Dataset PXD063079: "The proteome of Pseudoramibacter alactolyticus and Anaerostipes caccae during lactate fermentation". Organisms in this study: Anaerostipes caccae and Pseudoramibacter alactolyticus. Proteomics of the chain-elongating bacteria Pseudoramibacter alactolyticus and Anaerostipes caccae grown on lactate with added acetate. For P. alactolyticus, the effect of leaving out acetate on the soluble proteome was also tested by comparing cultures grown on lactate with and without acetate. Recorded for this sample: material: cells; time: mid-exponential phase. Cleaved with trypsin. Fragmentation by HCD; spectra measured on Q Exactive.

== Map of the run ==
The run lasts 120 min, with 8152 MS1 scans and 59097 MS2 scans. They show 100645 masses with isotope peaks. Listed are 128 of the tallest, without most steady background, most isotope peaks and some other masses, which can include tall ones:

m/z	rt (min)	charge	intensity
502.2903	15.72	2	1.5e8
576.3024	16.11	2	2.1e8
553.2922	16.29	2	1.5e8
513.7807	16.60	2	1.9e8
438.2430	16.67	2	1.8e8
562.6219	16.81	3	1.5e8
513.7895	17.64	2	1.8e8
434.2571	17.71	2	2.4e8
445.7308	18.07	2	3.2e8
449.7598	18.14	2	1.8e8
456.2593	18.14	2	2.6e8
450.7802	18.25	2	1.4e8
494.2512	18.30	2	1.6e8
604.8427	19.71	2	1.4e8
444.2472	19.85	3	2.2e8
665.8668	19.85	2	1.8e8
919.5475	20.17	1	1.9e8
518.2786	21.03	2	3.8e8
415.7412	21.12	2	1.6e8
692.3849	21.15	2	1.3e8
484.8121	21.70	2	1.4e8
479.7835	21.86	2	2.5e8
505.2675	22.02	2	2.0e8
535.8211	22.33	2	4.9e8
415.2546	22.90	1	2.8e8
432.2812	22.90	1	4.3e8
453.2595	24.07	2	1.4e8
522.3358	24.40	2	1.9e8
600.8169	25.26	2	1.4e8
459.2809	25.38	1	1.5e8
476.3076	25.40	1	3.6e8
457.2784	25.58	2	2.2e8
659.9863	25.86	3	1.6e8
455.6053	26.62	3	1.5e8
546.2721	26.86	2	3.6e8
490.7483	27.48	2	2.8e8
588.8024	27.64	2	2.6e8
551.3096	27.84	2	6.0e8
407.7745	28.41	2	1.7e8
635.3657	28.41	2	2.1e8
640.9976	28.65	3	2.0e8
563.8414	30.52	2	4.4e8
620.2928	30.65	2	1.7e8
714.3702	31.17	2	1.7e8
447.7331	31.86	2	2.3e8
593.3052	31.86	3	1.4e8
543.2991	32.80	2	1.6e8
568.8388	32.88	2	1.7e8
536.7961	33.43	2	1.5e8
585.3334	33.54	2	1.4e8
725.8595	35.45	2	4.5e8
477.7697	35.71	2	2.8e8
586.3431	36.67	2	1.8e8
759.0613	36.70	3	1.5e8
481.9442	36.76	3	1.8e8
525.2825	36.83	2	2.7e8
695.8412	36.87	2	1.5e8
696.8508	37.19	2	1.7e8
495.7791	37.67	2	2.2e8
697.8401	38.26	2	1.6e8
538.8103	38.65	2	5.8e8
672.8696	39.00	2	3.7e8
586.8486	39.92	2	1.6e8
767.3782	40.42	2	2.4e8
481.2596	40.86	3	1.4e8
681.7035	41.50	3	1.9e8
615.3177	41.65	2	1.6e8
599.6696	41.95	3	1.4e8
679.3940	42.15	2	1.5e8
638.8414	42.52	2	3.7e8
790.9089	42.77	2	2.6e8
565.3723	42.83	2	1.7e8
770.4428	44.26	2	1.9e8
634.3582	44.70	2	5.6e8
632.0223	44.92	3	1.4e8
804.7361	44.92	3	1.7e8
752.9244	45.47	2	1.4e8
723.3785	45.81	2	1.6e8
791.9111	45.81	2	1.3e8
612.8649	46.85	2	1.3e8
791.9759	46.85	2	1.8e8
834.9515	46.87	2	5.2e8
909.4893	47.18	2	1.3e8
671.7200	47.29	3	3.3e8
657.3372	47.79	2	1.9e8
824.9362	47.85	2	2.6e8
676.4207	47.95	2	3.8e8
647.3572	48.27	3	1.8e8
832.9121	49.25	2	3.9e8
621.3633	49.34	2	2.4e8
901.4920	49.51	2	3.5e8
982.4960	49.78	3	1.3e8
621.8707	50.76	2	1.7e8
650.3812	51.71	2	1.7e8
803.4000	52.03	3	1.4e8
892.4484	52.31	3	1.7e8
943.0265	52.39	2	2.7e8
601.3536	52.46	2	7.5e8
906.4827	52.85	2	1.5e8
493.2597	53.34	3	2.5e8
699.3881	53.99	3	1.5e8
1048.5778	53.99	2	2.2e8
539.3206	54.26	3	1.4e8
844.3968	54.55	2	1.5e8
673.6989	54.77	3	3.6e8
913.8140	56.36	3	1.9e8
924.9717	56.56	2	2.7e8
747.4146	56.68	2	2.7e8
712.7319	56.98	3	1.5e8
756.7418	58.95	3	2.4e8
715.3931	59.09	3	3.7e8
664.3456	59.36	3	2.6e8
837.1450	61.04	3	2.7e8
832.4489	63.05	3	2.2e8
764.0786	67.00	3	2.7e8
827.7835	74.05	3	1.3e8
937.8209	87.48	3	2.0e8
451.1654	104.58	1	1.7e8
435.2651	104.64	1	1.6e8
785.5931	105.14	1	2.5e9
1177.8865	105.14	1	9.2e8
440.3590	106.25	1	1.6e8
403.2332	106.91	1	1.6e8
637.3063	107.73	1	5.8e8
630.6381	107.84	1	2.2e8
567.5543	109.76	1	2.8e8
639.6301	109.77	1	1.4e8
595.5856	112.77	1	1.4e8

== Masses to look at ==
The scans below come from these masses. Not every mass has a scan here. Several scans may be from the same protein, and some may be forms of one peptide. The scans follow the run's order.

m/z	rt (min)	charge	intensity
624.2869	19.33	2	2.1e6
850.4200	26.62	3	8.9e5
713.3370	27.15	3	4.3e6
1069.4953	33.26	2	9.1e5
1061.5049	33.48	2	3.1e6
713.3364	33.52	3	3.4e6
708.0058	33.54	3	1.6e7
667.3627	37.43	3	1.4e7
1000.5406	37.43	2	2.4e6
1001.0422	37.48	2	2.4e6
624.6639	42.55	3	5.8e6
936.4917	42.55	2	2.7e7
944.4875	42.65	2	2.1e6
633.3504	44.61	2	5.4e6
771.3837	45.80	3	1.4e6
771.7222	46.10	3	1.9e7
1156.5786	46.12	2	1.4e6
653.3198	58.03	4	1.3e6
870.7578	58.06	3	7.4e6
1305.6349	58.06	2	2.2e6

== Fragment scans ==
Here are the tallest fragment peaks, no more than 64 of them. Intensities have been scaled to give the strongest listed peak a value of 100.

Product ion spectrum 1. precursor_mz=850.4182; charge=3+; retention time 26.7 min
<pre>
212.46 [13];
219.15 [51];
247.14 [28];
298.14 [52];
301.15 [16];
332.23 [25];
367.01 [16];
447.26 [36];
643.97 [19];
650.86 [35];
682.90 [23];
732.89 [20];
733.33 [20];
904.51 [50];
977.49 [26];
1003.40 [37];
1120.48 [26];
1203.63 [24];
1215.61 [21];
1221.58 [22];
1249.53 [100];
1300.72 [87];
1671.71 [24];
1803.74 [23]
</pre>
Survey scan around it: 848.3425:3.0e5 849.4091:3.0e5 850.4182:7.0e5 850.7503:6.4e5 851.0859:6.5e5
Fragment annotation: 332.23 [y3 +GKK] | 447.26 [y4 +N(deam)] | 904.51 [y8] | 1300.72 [y12] | 650.86 [y12++] | 977.49 [y18++] | 247.14 [b2 +FV] | 733.33 [b6] | 1120.48 [b10] | 1249.53 [b11 +E] | 219.15 [a2] | 298.14 [int. AEP] | 301.15 [int. KN(deam)G]
Peptide candidates:
1. FVADYHMANAEPAEVSIEKN(deam)GKK	probable, 85%

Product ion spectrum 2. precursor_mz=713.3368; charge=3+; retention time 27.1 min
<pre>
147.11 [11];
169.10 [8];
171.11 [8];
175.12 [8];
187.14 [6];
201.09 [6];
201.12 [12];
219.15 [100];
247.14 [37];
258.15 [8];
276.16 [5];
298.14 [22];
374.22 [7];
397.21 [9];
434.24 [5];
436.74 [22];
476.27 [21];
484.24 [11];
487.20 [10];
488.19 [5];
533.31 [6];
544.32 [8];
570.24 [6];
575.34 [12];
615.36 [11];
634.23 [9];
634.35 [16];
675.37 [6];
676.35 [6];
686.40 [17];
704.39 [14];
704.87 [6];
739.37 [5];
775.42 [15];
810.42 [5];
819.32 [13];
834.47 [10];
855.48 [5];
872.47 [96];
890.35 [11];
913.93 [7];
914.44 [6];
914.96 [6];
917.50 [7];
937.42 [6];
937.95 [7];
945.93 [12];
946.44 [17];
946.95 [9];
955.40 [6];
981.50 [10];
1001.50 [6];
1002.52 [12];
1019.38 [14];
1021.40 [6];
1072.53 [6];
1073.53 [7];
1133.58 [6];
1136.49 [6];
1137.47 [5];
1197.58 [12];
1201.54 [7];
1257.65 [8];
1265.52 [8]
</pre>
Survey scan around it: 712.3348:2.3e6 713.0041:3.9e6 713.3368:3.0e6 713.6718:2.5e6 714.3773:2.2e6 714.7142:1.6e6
Fragment annotation: 147.11 [y1 +K] | 276.16 [y2 +E] | 476.27 [y4 +SI] | 575.34 [y5 +V] | 704.39 [y6 +E] | 775.42 [y7 +A] | 872.47 [y8 +P] | 436.74 [y8++] | 1001.50 [y9 +E] | 1072.53 [y10 +A] | 1257.65 [y12 +AN] | 945.93 [y17++] | 247.14 [b2 +FV] | 1136.49 [b10] | 1265.52 [b11 +E] | 258.15 [y2-H2O] | 937.42 [y17-NH3++] | 1201.54 [b11-CH4SO] | 219.15 [a2] | 169.10 [int. PA] | 171.11 [int. VA] | 201.09 [int. AE] | 201.12 [int. SI] | 298.14 [int. AEP] | 397.21 [int. PAEV] | 484.24 [int. PAEVS] | 487.20 [int. ADYH] | 946.44 [y17++ iso1]
Peptide candidates:
1. FVADYHM(ox)ANAEPAEVSIEK selected as M+1	probable, 85%
2. FVADYH(ox)MANAEPAEVSIEK selected as M+1	outside chance, 10%

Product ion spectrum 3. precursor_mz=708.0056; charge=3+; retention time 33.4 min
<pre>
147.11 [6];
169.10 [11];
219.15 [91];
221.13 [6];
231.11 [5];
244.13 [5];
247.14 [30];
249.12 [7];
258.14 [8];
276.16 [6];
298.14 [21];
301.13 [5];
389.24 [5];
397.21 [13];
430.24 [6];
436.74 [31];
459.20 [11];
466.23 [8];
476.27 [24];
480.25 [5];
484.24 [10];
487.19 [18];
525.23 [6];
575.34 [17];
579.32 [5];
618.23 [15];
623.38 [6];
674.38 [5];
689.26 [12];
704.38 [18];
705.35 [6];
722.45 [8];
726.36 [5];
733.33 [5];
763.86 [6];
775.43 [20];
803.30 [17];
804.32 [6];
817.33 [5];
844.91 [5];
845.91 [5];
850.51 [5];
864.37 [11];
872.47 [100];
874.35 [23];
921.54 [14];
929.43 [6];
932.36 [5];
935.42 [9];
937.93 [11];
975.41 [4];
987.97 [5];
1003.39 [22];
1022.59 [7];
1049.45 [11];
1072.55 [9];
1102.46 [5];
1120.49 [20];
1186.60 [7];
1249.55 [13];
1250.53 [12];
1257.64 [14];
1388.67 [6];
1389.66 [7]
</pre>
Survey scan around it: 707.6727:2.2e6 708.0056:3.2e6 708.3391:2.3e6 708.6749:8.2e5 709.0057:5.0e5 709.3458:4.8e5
Fragment annotation: 147.11 [y1 +K] | 276.16 [y2 +E] | 389.24 [y3 +I] | 476.27 [y4 +S] | 575.34 [y5 +V] | 704.38 [y6 +E] | 775.43 [y7 +A] | 872.47 [y8 +P] | 436.74 [y8++] | 1072.55 [y10 +AE] | 1186.60 [y11 +N] | 1257.64 [y12 +A] | 1388.67 [y13 +M] | 844.91 [y15++ +YH] | 937.93 [y17++ +AD] | 247.14 [b2 +FV] | 733.33 [b6] | 864.37 [b7 +M] | 935.42 [b8 +A] | 1049.45 [b9 +N] | 525.23 [b9++] | 1120.49 [b10 +A] | 1249.55 [b11 +E] | 258.14 [y2-H2O] | 929.43 [y17-NH3++] | 459.20 [b8-H2O++] | 219.15 [a2] | 169.10 [int. PA] | 298.14 [int. AEP] | 301.13 [int. YH] | 397.21 [int. PAEV] | 484.24 [int. PAEVS] | 487.19 [int. ADYH] | 1389.66 [y13 iso1]
Peptide candidates:
1. FVADYHMANAEPAEVSIEK selected as M+1	secure, 99%

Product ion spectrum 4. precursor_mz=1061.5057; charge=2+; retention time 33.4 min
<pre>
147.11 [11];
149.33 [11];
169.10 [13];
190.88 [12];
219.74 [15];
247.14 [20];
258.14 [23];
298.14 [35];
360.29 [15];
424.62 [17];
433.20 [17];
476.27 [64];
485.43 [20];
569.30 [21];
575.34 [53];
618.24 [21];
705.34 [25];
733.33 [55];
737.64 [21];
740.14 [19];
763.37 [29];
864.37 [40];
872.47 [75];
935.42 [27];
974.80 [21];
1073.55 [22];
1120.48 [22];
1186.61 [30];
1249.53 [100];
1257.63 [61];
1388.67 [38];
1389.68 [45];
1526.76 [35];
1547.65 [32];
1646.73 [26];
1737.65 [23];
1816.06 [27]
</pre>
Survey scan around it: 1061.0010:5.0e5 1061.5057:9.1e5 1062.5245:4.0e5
Fragment annotation: 147.11 [y1 +K] | 476.27 [y4 +SIE] | 575.34 [y5 +V] | 872.47 [y8 +PAE] | 1186.61 [y11 +NAE] | 1257.63 [y12 +A] | 1388.67 [y13 +M] | 763.37 [y14++ +H] | 247.14 [b2 +FV] | 433.20 [b4 +AD] | 733.33 [b6 +YH] | 864.37 [b7 +M] | 935.42 [b8 +A] | 1120.48 [b10 +NA] | 1249.53 [b11 +E] | 258.14 [y2-H2O] | 705.34 [a6] | 169.10 [int. PA] | 298.14 [int. AEP] | 1389.68 [y13 iso1]
Peptide candidates:
1. FVADYHMANAEPAEVSIEK selected as M+1	secure, 99%

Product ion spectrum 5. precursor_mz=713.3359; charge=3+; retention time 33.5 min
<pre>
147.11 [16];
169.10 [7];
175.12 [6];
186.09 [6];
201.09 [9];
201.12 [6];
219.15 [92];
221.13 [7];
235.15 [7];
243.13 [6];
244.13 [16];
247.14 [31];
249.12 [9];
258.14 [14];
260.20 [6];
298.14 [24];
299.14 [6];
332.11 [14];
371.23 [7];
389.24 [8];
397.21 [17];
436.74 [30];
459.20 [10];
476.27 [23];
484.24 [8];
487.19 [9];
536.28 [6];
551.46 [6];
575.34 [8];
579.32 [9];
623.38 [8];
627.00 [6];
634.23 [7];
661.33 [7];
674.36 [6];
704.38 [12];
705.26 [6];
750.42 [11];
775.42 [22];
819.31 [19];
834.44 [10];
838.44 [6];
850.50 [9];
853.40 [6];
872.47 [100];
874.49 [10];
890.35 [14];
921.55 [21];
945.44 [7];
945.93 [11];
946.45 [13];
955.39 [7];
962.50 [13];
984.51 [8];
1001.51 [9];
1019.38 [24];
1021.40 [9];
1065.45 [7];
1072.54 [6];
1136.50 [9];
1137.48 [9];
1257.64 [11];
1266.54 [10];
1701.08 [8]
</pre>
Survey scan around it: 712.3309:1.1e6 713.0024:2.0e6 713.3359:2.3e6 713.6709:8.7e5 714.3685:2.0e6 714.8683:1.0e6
Fragment annotation: 147.11 [y1 +K] | 389.24 [y3 +IE] | 476.27 [y4 +S] | 575.34 [y5 +V] | 704.38 [y6 +E] | 775.42 [y7 +A] | 872.47 [y8 +P] | 436.74 [y8++] | 1001.51 [y9 +E] | 1072.54 [y10 +A] | 1257.64 [y12 +AN] | 945.93 [y17++] | 247.14 [b2 +FV] | 1065.45 [b9] | 1136.50 [b10 +A] | 258.14 [y2-H2O] | 371.23 [y3-H2O] | 219.15 [a2] | 169.10 [int. PA] | 186.09 [int. AN] | 201.09 [int. AE] | 201.12 [int. SI] | 243.13 [int. IE] | 298.14 [int. AEP] | 397.21 [int. PAEV] | 484.24 [int. PAEVS] | 487.19 [int. ADYH]
Peptide candidates:
1. FVADYHM(ox)ANAEPAEVSIEK selected as M+1	probable, 85%
2. FVADYH(ox)MANAEPAEVSIEK selected as M+1	outside chance, 10%

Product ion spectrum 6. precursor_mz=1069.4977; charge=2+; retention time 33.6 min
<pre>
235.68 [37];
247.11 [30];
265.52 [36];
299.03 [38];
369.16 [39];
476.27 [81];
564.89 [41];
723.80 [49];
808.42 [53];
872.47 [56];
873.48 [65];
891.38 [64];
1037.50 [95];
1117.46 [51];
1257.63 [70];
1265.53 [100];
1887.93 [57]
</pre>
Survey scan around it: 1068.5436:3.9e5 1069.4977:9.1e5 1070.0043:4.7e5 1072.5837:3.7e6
Fragment annotation: 476.27 [y4] | 872.47 [y8] | 1257.63 [y12] | 1265.53 [b11] | 873.48 [y8 iso1]
Peptide candidates:
1. FVADYHM(ox)ANAEPAEVSIEK selected as M+1	uncertain, 60%

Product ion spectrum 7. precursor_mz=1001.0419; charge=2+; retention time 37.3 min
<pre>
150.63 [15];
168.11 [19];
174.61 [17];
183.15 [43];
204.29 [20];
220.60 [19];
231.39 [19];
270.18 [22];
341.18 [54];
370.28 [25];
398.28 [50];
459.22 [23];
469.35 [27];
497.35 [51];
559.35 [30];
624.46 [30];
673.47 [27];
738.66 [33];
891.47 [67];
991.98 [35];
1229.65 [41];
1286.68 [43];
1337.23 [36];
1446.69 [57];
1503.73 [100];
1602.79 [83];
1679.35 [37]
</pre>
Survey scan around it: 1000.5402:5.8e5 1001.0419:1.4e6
Fragment annotation: 559.35 [y5] | 891.47 [y8 +TC(cam)A] | 1229.65 [y12] | 1286.68 [y13 +G] | 1446.69 [y14 +C(cam)] | 1503.73 [y15 +G] | 1602.79 [y16 +V] | 398.28 [b4] | 497.35 [b5 +V] | 370.28 [a4] | 469.35 [a5] | 270.18 [int. VAV]
Peptide candidates:
1. KVAVVGC(cam)GPAGITC(cam)AGELIK selected as M+1	probable, 90%

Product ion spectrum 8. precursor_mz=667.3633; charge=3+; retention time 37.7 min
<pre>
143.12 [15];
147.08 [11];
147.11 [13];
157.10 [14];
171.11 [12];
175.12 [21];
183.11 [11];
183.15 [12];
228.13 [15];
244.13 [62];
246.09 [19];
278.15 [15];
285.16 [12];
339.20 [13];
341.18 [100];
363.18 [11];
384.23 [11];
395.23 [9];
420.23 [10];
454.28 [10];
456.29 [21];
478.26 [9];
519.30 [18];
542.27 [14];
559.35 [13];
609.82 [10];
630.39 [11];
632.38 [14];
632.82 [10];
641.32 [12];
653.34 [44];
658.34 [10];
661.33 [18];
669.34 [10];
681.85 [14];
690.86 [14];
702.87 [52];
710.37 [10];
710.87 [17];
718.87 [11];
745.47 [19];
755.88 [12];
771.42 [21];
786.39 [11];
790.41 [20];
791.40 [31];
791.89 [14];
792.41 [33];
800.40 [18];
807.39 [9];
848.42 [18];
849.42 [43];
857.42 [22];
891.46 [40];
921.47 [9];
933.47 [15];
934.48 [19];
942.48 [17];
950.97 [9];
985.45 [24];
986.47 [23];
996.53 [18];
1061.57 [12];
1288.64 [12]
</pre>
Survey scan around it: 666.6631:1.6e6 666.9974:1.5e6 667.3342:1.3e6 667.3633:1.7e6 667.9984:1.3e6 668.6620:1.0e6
Fragment annotation: 147.11 [y1 +K] | 559.35 [y5] | 630.39 [y6 +A] | 790.41 [y7 +C(cam)] | 891.46 [y8 +T] | 1061.57 [y10 +GI] | 771.42 [b8] | 996.53 [b11 +PAG]
Peptide candidates:
1. KVAVVGC(cam)GPAGITC(cam)AGELIK	probable, 90%

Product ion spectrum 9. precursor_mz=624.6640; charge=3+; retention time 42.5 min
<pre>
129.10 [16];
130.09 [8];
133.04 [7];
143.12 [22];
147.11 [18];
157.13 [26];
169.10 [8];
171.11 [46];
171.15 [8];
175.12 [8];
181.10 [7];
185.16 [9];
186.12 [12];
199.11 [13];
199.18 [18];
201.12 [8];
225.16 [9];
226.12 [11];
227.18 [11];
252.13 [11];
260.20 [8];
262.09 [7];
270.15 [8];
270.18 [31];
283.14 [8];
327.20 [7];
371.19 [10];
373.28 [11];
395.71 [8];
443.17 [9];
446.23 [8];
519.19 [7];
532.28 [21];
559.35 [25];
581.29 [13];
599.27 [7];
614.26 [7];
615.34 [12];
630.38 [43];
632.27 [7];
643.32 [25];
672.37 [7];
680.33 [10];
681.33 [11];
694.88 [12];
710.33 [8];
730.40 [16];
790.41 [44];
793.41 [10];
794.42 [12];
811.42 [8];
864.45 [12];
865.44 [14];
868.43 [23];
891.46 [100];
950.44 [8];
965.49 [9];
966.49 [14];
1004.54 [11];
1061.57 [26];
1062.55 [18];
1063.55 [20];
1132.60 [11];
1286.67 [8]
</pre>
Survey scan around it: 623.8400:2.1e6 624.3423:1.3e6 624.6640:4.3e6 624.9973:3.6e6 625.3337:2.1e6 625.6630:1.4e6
Relative to scan 8, this peptide measures about 128.10 Da lighter. Shared peaks include that scan's y1, y5, y6, y7, y8 and y10. Moved by the same mass: that scan's b8 to 643.32 (b7 here), b11 to 868.43 (b10 here).
Fragment annotation: 147.11 [y1 +K] | 260.20 [y2 +I] | 373.28 [y3 +L] | 559.35 [y5 +GE] | 630.38 [y6 +A] | 790.41 [y7 +C(cam)] | 395.71 [y7++] | 891.46 [y8 +T] | 446.23 [y8++] | 1004.54 [y9 +I] | 1061.57 [y10 +G] | 1132.60 [y11 +A] | 615.34 [y12++ +P] | 1286.67 [y13 +G] | 171.11 [b2 +VA] | 270.18 [b3 +V] | 643.32 [b7] | 811.42 [b9 +PA] | 868.43 [b10 +G] | 129.10 [y1-H2O] | 130.09 [y1-NH3] | 793.41 [b9-H2O] | 143.12 [a2] | 169.10 [int. PA] | 199.18 [int. LI-CO] | 226.12 [int. GPA] | 227.18 [int. LI] | 262.09 [int. TC(cam)] | 283.14 [int. GPAG] | 327.20 [int. AVVG] | 371.19 [int. AGEL] | 133.04 [imm. C(cam)]
Peptide candidates:
1. VAVVGC(cam)GPAGITC(cam)AGELIK	secure, 99%

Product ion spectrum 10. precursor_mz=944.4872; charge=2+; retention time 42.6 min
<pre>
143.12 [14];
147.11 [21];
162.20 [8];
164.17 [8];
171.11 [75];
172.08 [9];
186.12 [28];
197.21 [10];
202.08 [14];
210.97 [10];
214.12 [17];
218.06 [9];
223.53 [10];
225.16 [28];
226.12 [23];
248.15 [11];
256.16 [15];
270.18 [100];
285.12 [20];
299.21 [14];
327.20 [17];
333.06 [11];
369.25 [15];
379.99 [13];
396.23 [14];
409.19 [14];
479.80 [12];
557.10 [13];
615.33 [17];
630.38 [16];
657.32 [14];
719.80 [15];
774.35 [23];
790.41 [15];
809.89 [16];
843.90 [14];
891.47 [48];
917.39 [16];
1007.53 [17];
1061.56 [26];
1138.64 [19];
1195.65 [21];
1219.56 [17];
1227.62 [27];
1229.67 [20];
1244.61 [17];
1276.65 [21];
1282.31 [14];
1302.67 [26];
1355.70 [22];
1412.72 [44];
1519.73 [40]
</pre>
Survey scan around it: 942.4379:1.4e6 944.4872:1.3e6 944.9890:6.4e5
Fragment annotation: nothing assigned
Peptide candidates: no peptide assigned

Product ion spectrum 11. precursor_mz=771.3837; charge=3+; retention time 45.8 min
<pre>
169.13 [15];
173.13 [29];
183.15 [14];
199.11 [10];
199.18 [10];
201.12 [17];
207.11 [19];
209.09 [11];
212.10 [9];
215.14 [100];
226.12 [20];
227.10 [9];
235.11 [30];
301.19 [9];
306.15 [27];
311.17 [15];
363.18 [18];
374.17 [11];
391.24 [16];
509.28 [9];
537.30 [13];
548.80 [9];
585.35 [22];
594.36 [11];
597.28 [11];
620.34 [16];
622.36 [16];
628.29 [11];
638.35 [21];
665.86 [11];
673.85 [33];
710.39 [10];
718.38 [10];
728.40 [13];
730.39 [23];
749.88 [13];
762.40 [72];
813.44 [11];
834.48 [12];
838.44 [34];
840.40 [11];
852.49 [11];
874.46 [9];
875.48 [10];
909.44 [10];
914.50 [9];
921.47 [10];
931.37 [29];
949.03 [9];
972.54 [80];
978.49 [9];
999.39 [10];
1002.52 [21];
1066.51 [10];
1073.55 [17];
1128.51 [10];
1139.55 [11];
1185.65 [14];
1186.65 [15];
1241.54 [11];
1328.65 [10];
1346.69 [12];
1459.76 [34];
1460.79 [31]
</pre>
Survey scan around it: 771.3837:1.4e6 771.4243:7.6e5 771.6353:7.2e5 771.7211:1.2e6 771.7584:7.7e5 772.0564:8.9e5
Fragment annotation: 762.40 [y6] | 972.54 [y8 +PI] | 1185.65 [y10 +NV] | 1241.54 [b11] | 226.12 [b2-NH3] | 311.17 [int. PVN] | 374.17 [int. PEF] | 1186.65 [y10 iso1]
Peptide candidates:
1. NKPC(cam)VN(deam)GC(cam)PVNVPIPEFIEK	favoured, 65%
2. N(deam)KPC(cam)VNGC(cam)PVNVPIPEFIEK	outside chance, 20%

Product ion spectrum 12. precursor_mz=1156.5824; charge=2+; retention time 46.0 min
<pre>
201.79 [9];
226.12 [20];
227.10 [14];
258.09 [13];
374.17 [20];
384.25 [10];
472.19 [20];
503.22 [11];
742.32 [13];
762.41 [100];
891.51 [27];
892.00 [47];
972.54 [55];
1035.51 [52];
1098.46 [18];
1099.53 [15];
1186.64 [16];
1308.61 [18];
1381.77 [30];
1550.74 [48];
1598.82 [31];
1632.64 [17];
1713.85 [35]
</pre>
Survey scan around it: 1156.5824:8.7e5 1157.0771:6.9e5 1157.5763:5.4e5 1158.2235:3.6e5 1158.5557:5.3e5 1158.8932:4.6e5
Fragment annotation: 762.41 [y6] | 972.54 [y8 +PI] | 1381.77 [y12] | 1598.82 [y14 +GC(cam)] | 1713.85 [y15 +N(deam)] | 1035.51 [y18++ +PC(cam)V] | 1099.53 [y19++ +K] | 1550.74 [b14] | 226.12 [b2-NH3] | 227.10 [int. PE] | 258.09 [int. PC(cam)] | 374.17 [int. PEF] | 472.19 [int. PC(cam)VN(deam)]
Peptide candidates:
1. NKPC(cam)VN(deam)GC(cam)PVNVPIPEFIEK	probable, 90%

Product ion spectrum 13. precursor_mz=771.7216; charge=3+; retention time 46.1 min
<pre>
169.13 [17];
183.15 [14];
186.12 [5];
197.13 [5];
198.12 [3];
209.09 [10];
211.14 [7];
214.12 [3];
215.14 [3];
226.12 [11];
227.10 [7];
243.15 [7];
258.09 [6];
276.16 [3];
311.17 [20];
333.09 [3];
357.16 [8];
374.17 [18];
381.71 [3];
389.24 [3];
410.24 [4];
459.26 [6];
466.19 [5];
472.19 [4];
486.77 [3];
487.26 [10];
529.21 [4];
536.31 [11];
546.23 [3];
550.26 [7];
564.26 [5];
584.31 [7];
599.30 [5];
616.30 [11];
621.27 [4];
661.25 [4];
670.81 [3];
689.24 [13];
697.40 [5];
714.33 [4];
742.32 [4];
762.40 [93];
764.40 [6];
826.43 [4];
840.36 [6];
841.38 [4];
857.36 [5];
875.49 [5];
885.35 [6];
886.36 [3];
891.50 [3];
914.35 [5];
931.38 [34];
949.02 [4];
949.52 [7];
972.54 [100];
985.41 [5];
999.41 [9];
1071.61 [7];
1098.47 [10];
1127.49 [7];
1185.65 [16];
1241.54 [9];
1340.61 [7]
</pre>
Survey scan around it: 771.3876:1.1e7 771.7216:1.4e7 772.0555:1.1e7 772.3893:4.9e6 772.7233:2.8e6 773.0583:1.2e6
Fragment annotation: 276.16 [y2 +EK] | 389.24 [y3 +I] | 536.31 [y4 +F] | 762.40 [y6 +PE] | 381.71 [y6++] | 875.49 [y7 +I] | 972.54 [y8 +P] | 486.77 [y8++] | 1071.61 [y9 +V] | 1185.65 [y10 +N] | 243.15 [b2 +NK] | 599.30 [b5 +PC(cam)V] | 714.33 [b6 +N(deam)] | 931.38 [b8 +GC(cam)] | 466.19 [b8++] | 1127.49 [b10 +PV] | 564.26 [b10++] | 1241.54 [b11 +N] | 621.27 [b11++] | 1340.61 [b12 +V] | 670.81 [b12++] | 226.12 [b2-NH3] | 914.35 [b8-NH3] | 169.13 [int. PV-CO] | 183.15 [int. PI-CO] | 186.12 [int. VN-CO] | 197.13 [int. PV] | 209.09 [int. PE-H2O] | 211.14 [int. PI] | 214.12 [int. VN] | 227.10 [int. PE] | 258.09 [int. PC(cam)] | 311.17 [int. PVN] | 333.09 [int. N(deam)GC(cam)] | 357.16 [int. PC(cam)V] | 374.17 [int. PEF] | 410.24 [int. PVNV] | 472.19 [int. PC(cam)VN(deam)] | 487.26 [int. IPEF] | 584.31 [int. PIPEF] | 616.30 [int. PEFIE] | 689.24 [int. PC(cam)VN(deam)GC(cam)]
Peptide candidates:
1. NKPC(cam)VN(deam)GC(cam)PVNVPIPEFIEK selected as M+1	probable, 90%

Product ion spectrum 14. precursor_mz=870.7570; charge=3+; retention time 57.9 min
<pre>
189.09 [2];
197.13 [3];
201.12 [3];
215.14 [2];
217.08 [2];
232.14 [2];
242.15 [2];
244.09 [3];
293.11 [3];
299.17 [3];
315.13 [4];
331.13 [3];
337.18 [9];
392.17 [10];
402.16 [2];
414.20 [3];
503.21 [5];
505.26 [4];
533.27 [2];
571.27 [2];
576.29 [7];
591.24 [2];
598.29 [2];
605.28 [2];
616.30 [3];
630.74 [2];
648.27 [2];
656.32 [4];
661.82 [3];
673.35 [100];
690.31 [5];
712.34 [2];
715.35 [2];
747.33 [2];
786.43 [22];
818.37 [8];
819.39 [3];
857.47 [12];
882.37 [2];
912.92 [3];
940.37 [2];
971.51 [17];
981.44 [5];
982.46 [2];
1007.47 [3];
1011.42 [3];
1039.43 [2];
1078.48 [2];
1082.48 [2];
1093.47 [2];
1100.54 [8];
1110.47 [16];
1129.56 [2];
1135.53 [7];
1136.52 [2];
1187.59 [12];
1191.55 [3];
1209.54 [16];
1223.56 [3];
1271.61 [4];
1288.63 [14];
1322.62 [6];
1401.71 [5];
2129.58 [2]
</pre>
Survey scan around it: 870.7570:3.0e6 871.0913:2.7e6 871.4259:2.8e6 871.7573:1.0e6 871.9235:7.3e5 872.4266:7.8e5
Fragment annotation: 232.14 [y2 +GR] | 392.17 [y3 +C(cam)] | 505.26 [y4 +I] | 576.29 [y5 +A] | 673.35 [y6 +P] | 337.18 [y6++] | 786.43 [y7 +L] | 857.47 [y8 +A] | 971.51 [y9 +N] | 1100.54 [y10 +E] | 1187.59 [y11 +S] | 1288.63 [y12 +T] | 1401.71 [y13 +I] | 242.15 [b3 +VAA] | 299.17 [b4 +G] | 414.20 [b5 +D] | 690.31 [b7 +FE] | 747.33 [b8 +G] | 818.37 [b9 +A] | 981.44 [b10 +Y] | 1110.47 [b11 +E] | 1209.54 [b12 +V] | 1322.62 [b13 +I] | 656.32 [y6-NH3] | 1271.61 [y12-NH3] | 1191.55 [b12-H2O] | 1082.48 [a11] | 189.09 [int. TS] | 197.13 [int. IT-H2O] | 215.14 [int. IT] | 217.08 [int. SE] | 244.09 [int. EN] | 293.11 [int. YE] | 315.13 [int. ENA] | 331.13 [int. SEN] | 402.16 [int. SENA]
Peptide candidates:
1. VAAGDFEGAYEVITSENALPAIC(cam)GR	secure, 99%

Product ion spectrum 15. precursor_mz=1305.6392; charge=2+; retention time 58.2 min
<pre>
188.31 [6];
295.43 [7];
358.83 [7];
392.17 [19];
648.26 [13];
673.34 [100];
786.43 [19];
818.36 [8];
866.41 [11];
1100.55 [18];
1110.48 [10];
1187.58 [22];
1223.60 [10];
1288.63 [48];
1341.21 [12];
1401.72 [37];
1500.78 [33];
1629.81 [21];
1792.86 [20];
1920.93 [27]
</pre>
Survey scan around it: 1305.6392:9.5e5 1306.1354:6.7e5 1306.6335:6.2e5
The same neutral mass as scan 14, at another charge and at about the same time. Shared peaks include that scan's b11, y3, y6, y7, y10, y11, y12 and y13.
Fragment annotation: 392.17 [y3 +C(cam)GR] | 673.34 [y6 +PAI] | 786.43 [y7 +L] | 1100.55 [y10 +ENA] | 1187.58 [y11 +S] | 1288.63 [y12 +T] | 1401.72 [y13 +I] | 1500.78 [y14 +V] | 1629.81 [y15 +E] | 1792.86 [y16 +Y] | 1920.93 [y18 +GA] | 818.36 [b9] | 1110.48 [b11 +YE]
Peptide candidates:
1. VAAGDFEGAYEVITSENALPAIC(cam)GR	probable, 90%

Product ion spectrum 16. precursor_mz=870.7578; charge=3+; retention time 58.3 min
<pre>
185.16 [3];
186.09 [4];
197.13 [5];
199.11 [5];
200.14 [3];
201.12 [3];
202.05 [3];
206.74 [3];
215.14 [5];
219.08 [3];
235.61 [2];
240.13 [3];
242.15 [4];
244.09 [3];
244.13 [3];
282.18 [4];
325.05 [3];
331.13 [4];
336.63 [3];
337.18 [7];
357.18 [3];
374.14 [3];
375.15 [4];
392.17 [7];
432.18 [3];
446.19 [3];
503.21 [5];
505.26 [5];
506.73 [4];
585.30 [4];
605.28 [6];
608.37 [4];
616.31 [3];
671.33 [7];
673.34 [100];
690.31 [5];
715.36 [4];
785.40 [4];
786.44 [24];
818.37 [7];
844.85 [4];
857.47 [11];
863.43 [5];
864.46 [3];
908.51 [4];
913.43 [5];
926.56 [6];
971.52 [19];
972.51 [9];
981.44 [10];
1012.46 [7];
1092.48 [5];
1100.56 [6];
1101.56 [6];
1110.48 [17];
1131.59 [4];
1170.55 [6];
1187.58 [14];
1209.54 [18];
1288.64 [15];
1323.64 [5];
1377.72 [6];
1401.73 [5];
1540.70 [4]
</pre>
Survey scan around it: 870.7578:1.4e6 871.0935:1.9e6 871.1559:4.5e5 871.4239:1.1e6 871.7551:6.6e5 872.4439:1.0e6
Same precursor as scan 14 and at about the same time. Recurring here: scan 14's y6++, y7, y8, y9, y10, y11, y12 and y13.
Fragment annotation: 392.17 [y3 +C(cam)GR] | 505.26 [y4 +I] | 673.34 [y6 +PA] | 337.18 [y6++] | 786.44 [y7 +L] | 857.47 [y8 +A] | 971.52 [y9 +N] | 1100.56 [y10 +E] | 1187.58 [y11 +S] | 1288.64 [y12 +T] | 1401.73 [y13 +I] | 242.15 [b3 +VAA] | 690.31 [b7] | 818.37 [b9 +GA] | 981.44 [b10 +Y] | 1110.48 [b11 +E] | 1209.54 [b12 +V] | 375.15 [y3-NH3] | 1170.55 [y11-NH3] | 585.30 [y11-H2O++] | 1092.48 [b11-H2O] | 186.09 [int. NA] | 197.13 [int. IT-H2O] | 215.14 [int. IT] | 244.09 [int. EN] | 282.18 [int. ALP] | 331.13 [int. SEN] | 1101.56 [y10 iso1]
Peptide candidates:
1. VAAGDFEGAYEVITSENALPAIC(cam)GR	secure, 99%

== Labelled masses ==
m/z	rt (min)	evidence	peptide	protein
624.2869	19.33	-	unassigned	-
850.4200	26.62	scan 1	FVADYHMANAEPAEVSIEKN(deam)GKK	gltA
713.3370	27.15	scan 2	FVADYHM(ox)ANAEPAEVSIEK selected as M+1 (site uncertain)	gltA
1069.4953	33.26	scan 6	FVADYHM(ox)ANAEPAEVSIEK selected as M+1 (uncertain)	gltA, if the peptide is right
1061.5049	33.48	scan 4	FVADYHMANAEPAEVSIEK selected as M+1	gltA
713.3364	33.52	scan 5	FVADYHM(ox)ANAEPAEVSIEK selected as M+1 (site uncertain)	gltA
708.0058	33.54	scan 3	FVADYHMANAEPAEVSIEK selected as M+1	gltA
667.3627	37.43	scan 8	KVAVVGC(cam)GPAGITC(cam)AGELIK	gltA
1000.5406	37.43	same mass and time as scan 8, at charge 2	KVAVVGC(cam)GPAGITC(cam)AGELIK	gltA
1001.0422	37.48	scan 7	KVAVVGC(cam)GPAGITC(cam)AGELIK selected as M+1	gltA
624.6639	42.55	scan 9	VAVVGC(cam)GPAGITC(cam)AGELIK	gltA
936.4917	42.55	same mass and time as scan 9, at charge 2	VAVVGC(cam)GPAGITC(cam)AGELIK	gltA
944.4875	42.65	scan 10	unassigned	-
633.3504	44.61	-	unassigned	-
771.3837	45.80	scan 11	NKPC(cam)VN(deam)GC(cam)PVNVPIPEFIEK (site uncertain)	gltA
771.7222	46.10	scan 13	NKPC(cam)VN(deam)GC(cam)PVNVPIPEFIEK selected as M+1	gltA
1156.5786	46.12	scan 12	NKPC(cam)VN(deam)GC(cam)PVNVPIPEFIEK	gltA
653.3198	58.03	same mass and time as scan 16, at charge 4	VAAGDFEGAYEVITSENALPAIC(cam)GR	gltA
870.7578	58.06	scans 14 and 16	VAAGDFEGAYEVITSENALPAIC(cam)GR	gltA
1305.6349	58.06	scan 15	VAAGDFEGAYEVITSENALPAIC(cam)GR	gltA

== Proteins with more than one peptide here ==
- Scans 1, 2, 3, 4, 5, 7, 8, 9, 11, 12, 13, 14, 15 and 16: 6 peptides of Glutamate synthase (NADPH), homotetrameric (gltA, B0MGB5, Anaerostipes caccae). These scans cover residues 47-91 and 120-161 of its 462 residues. Scan 6 may belong here too.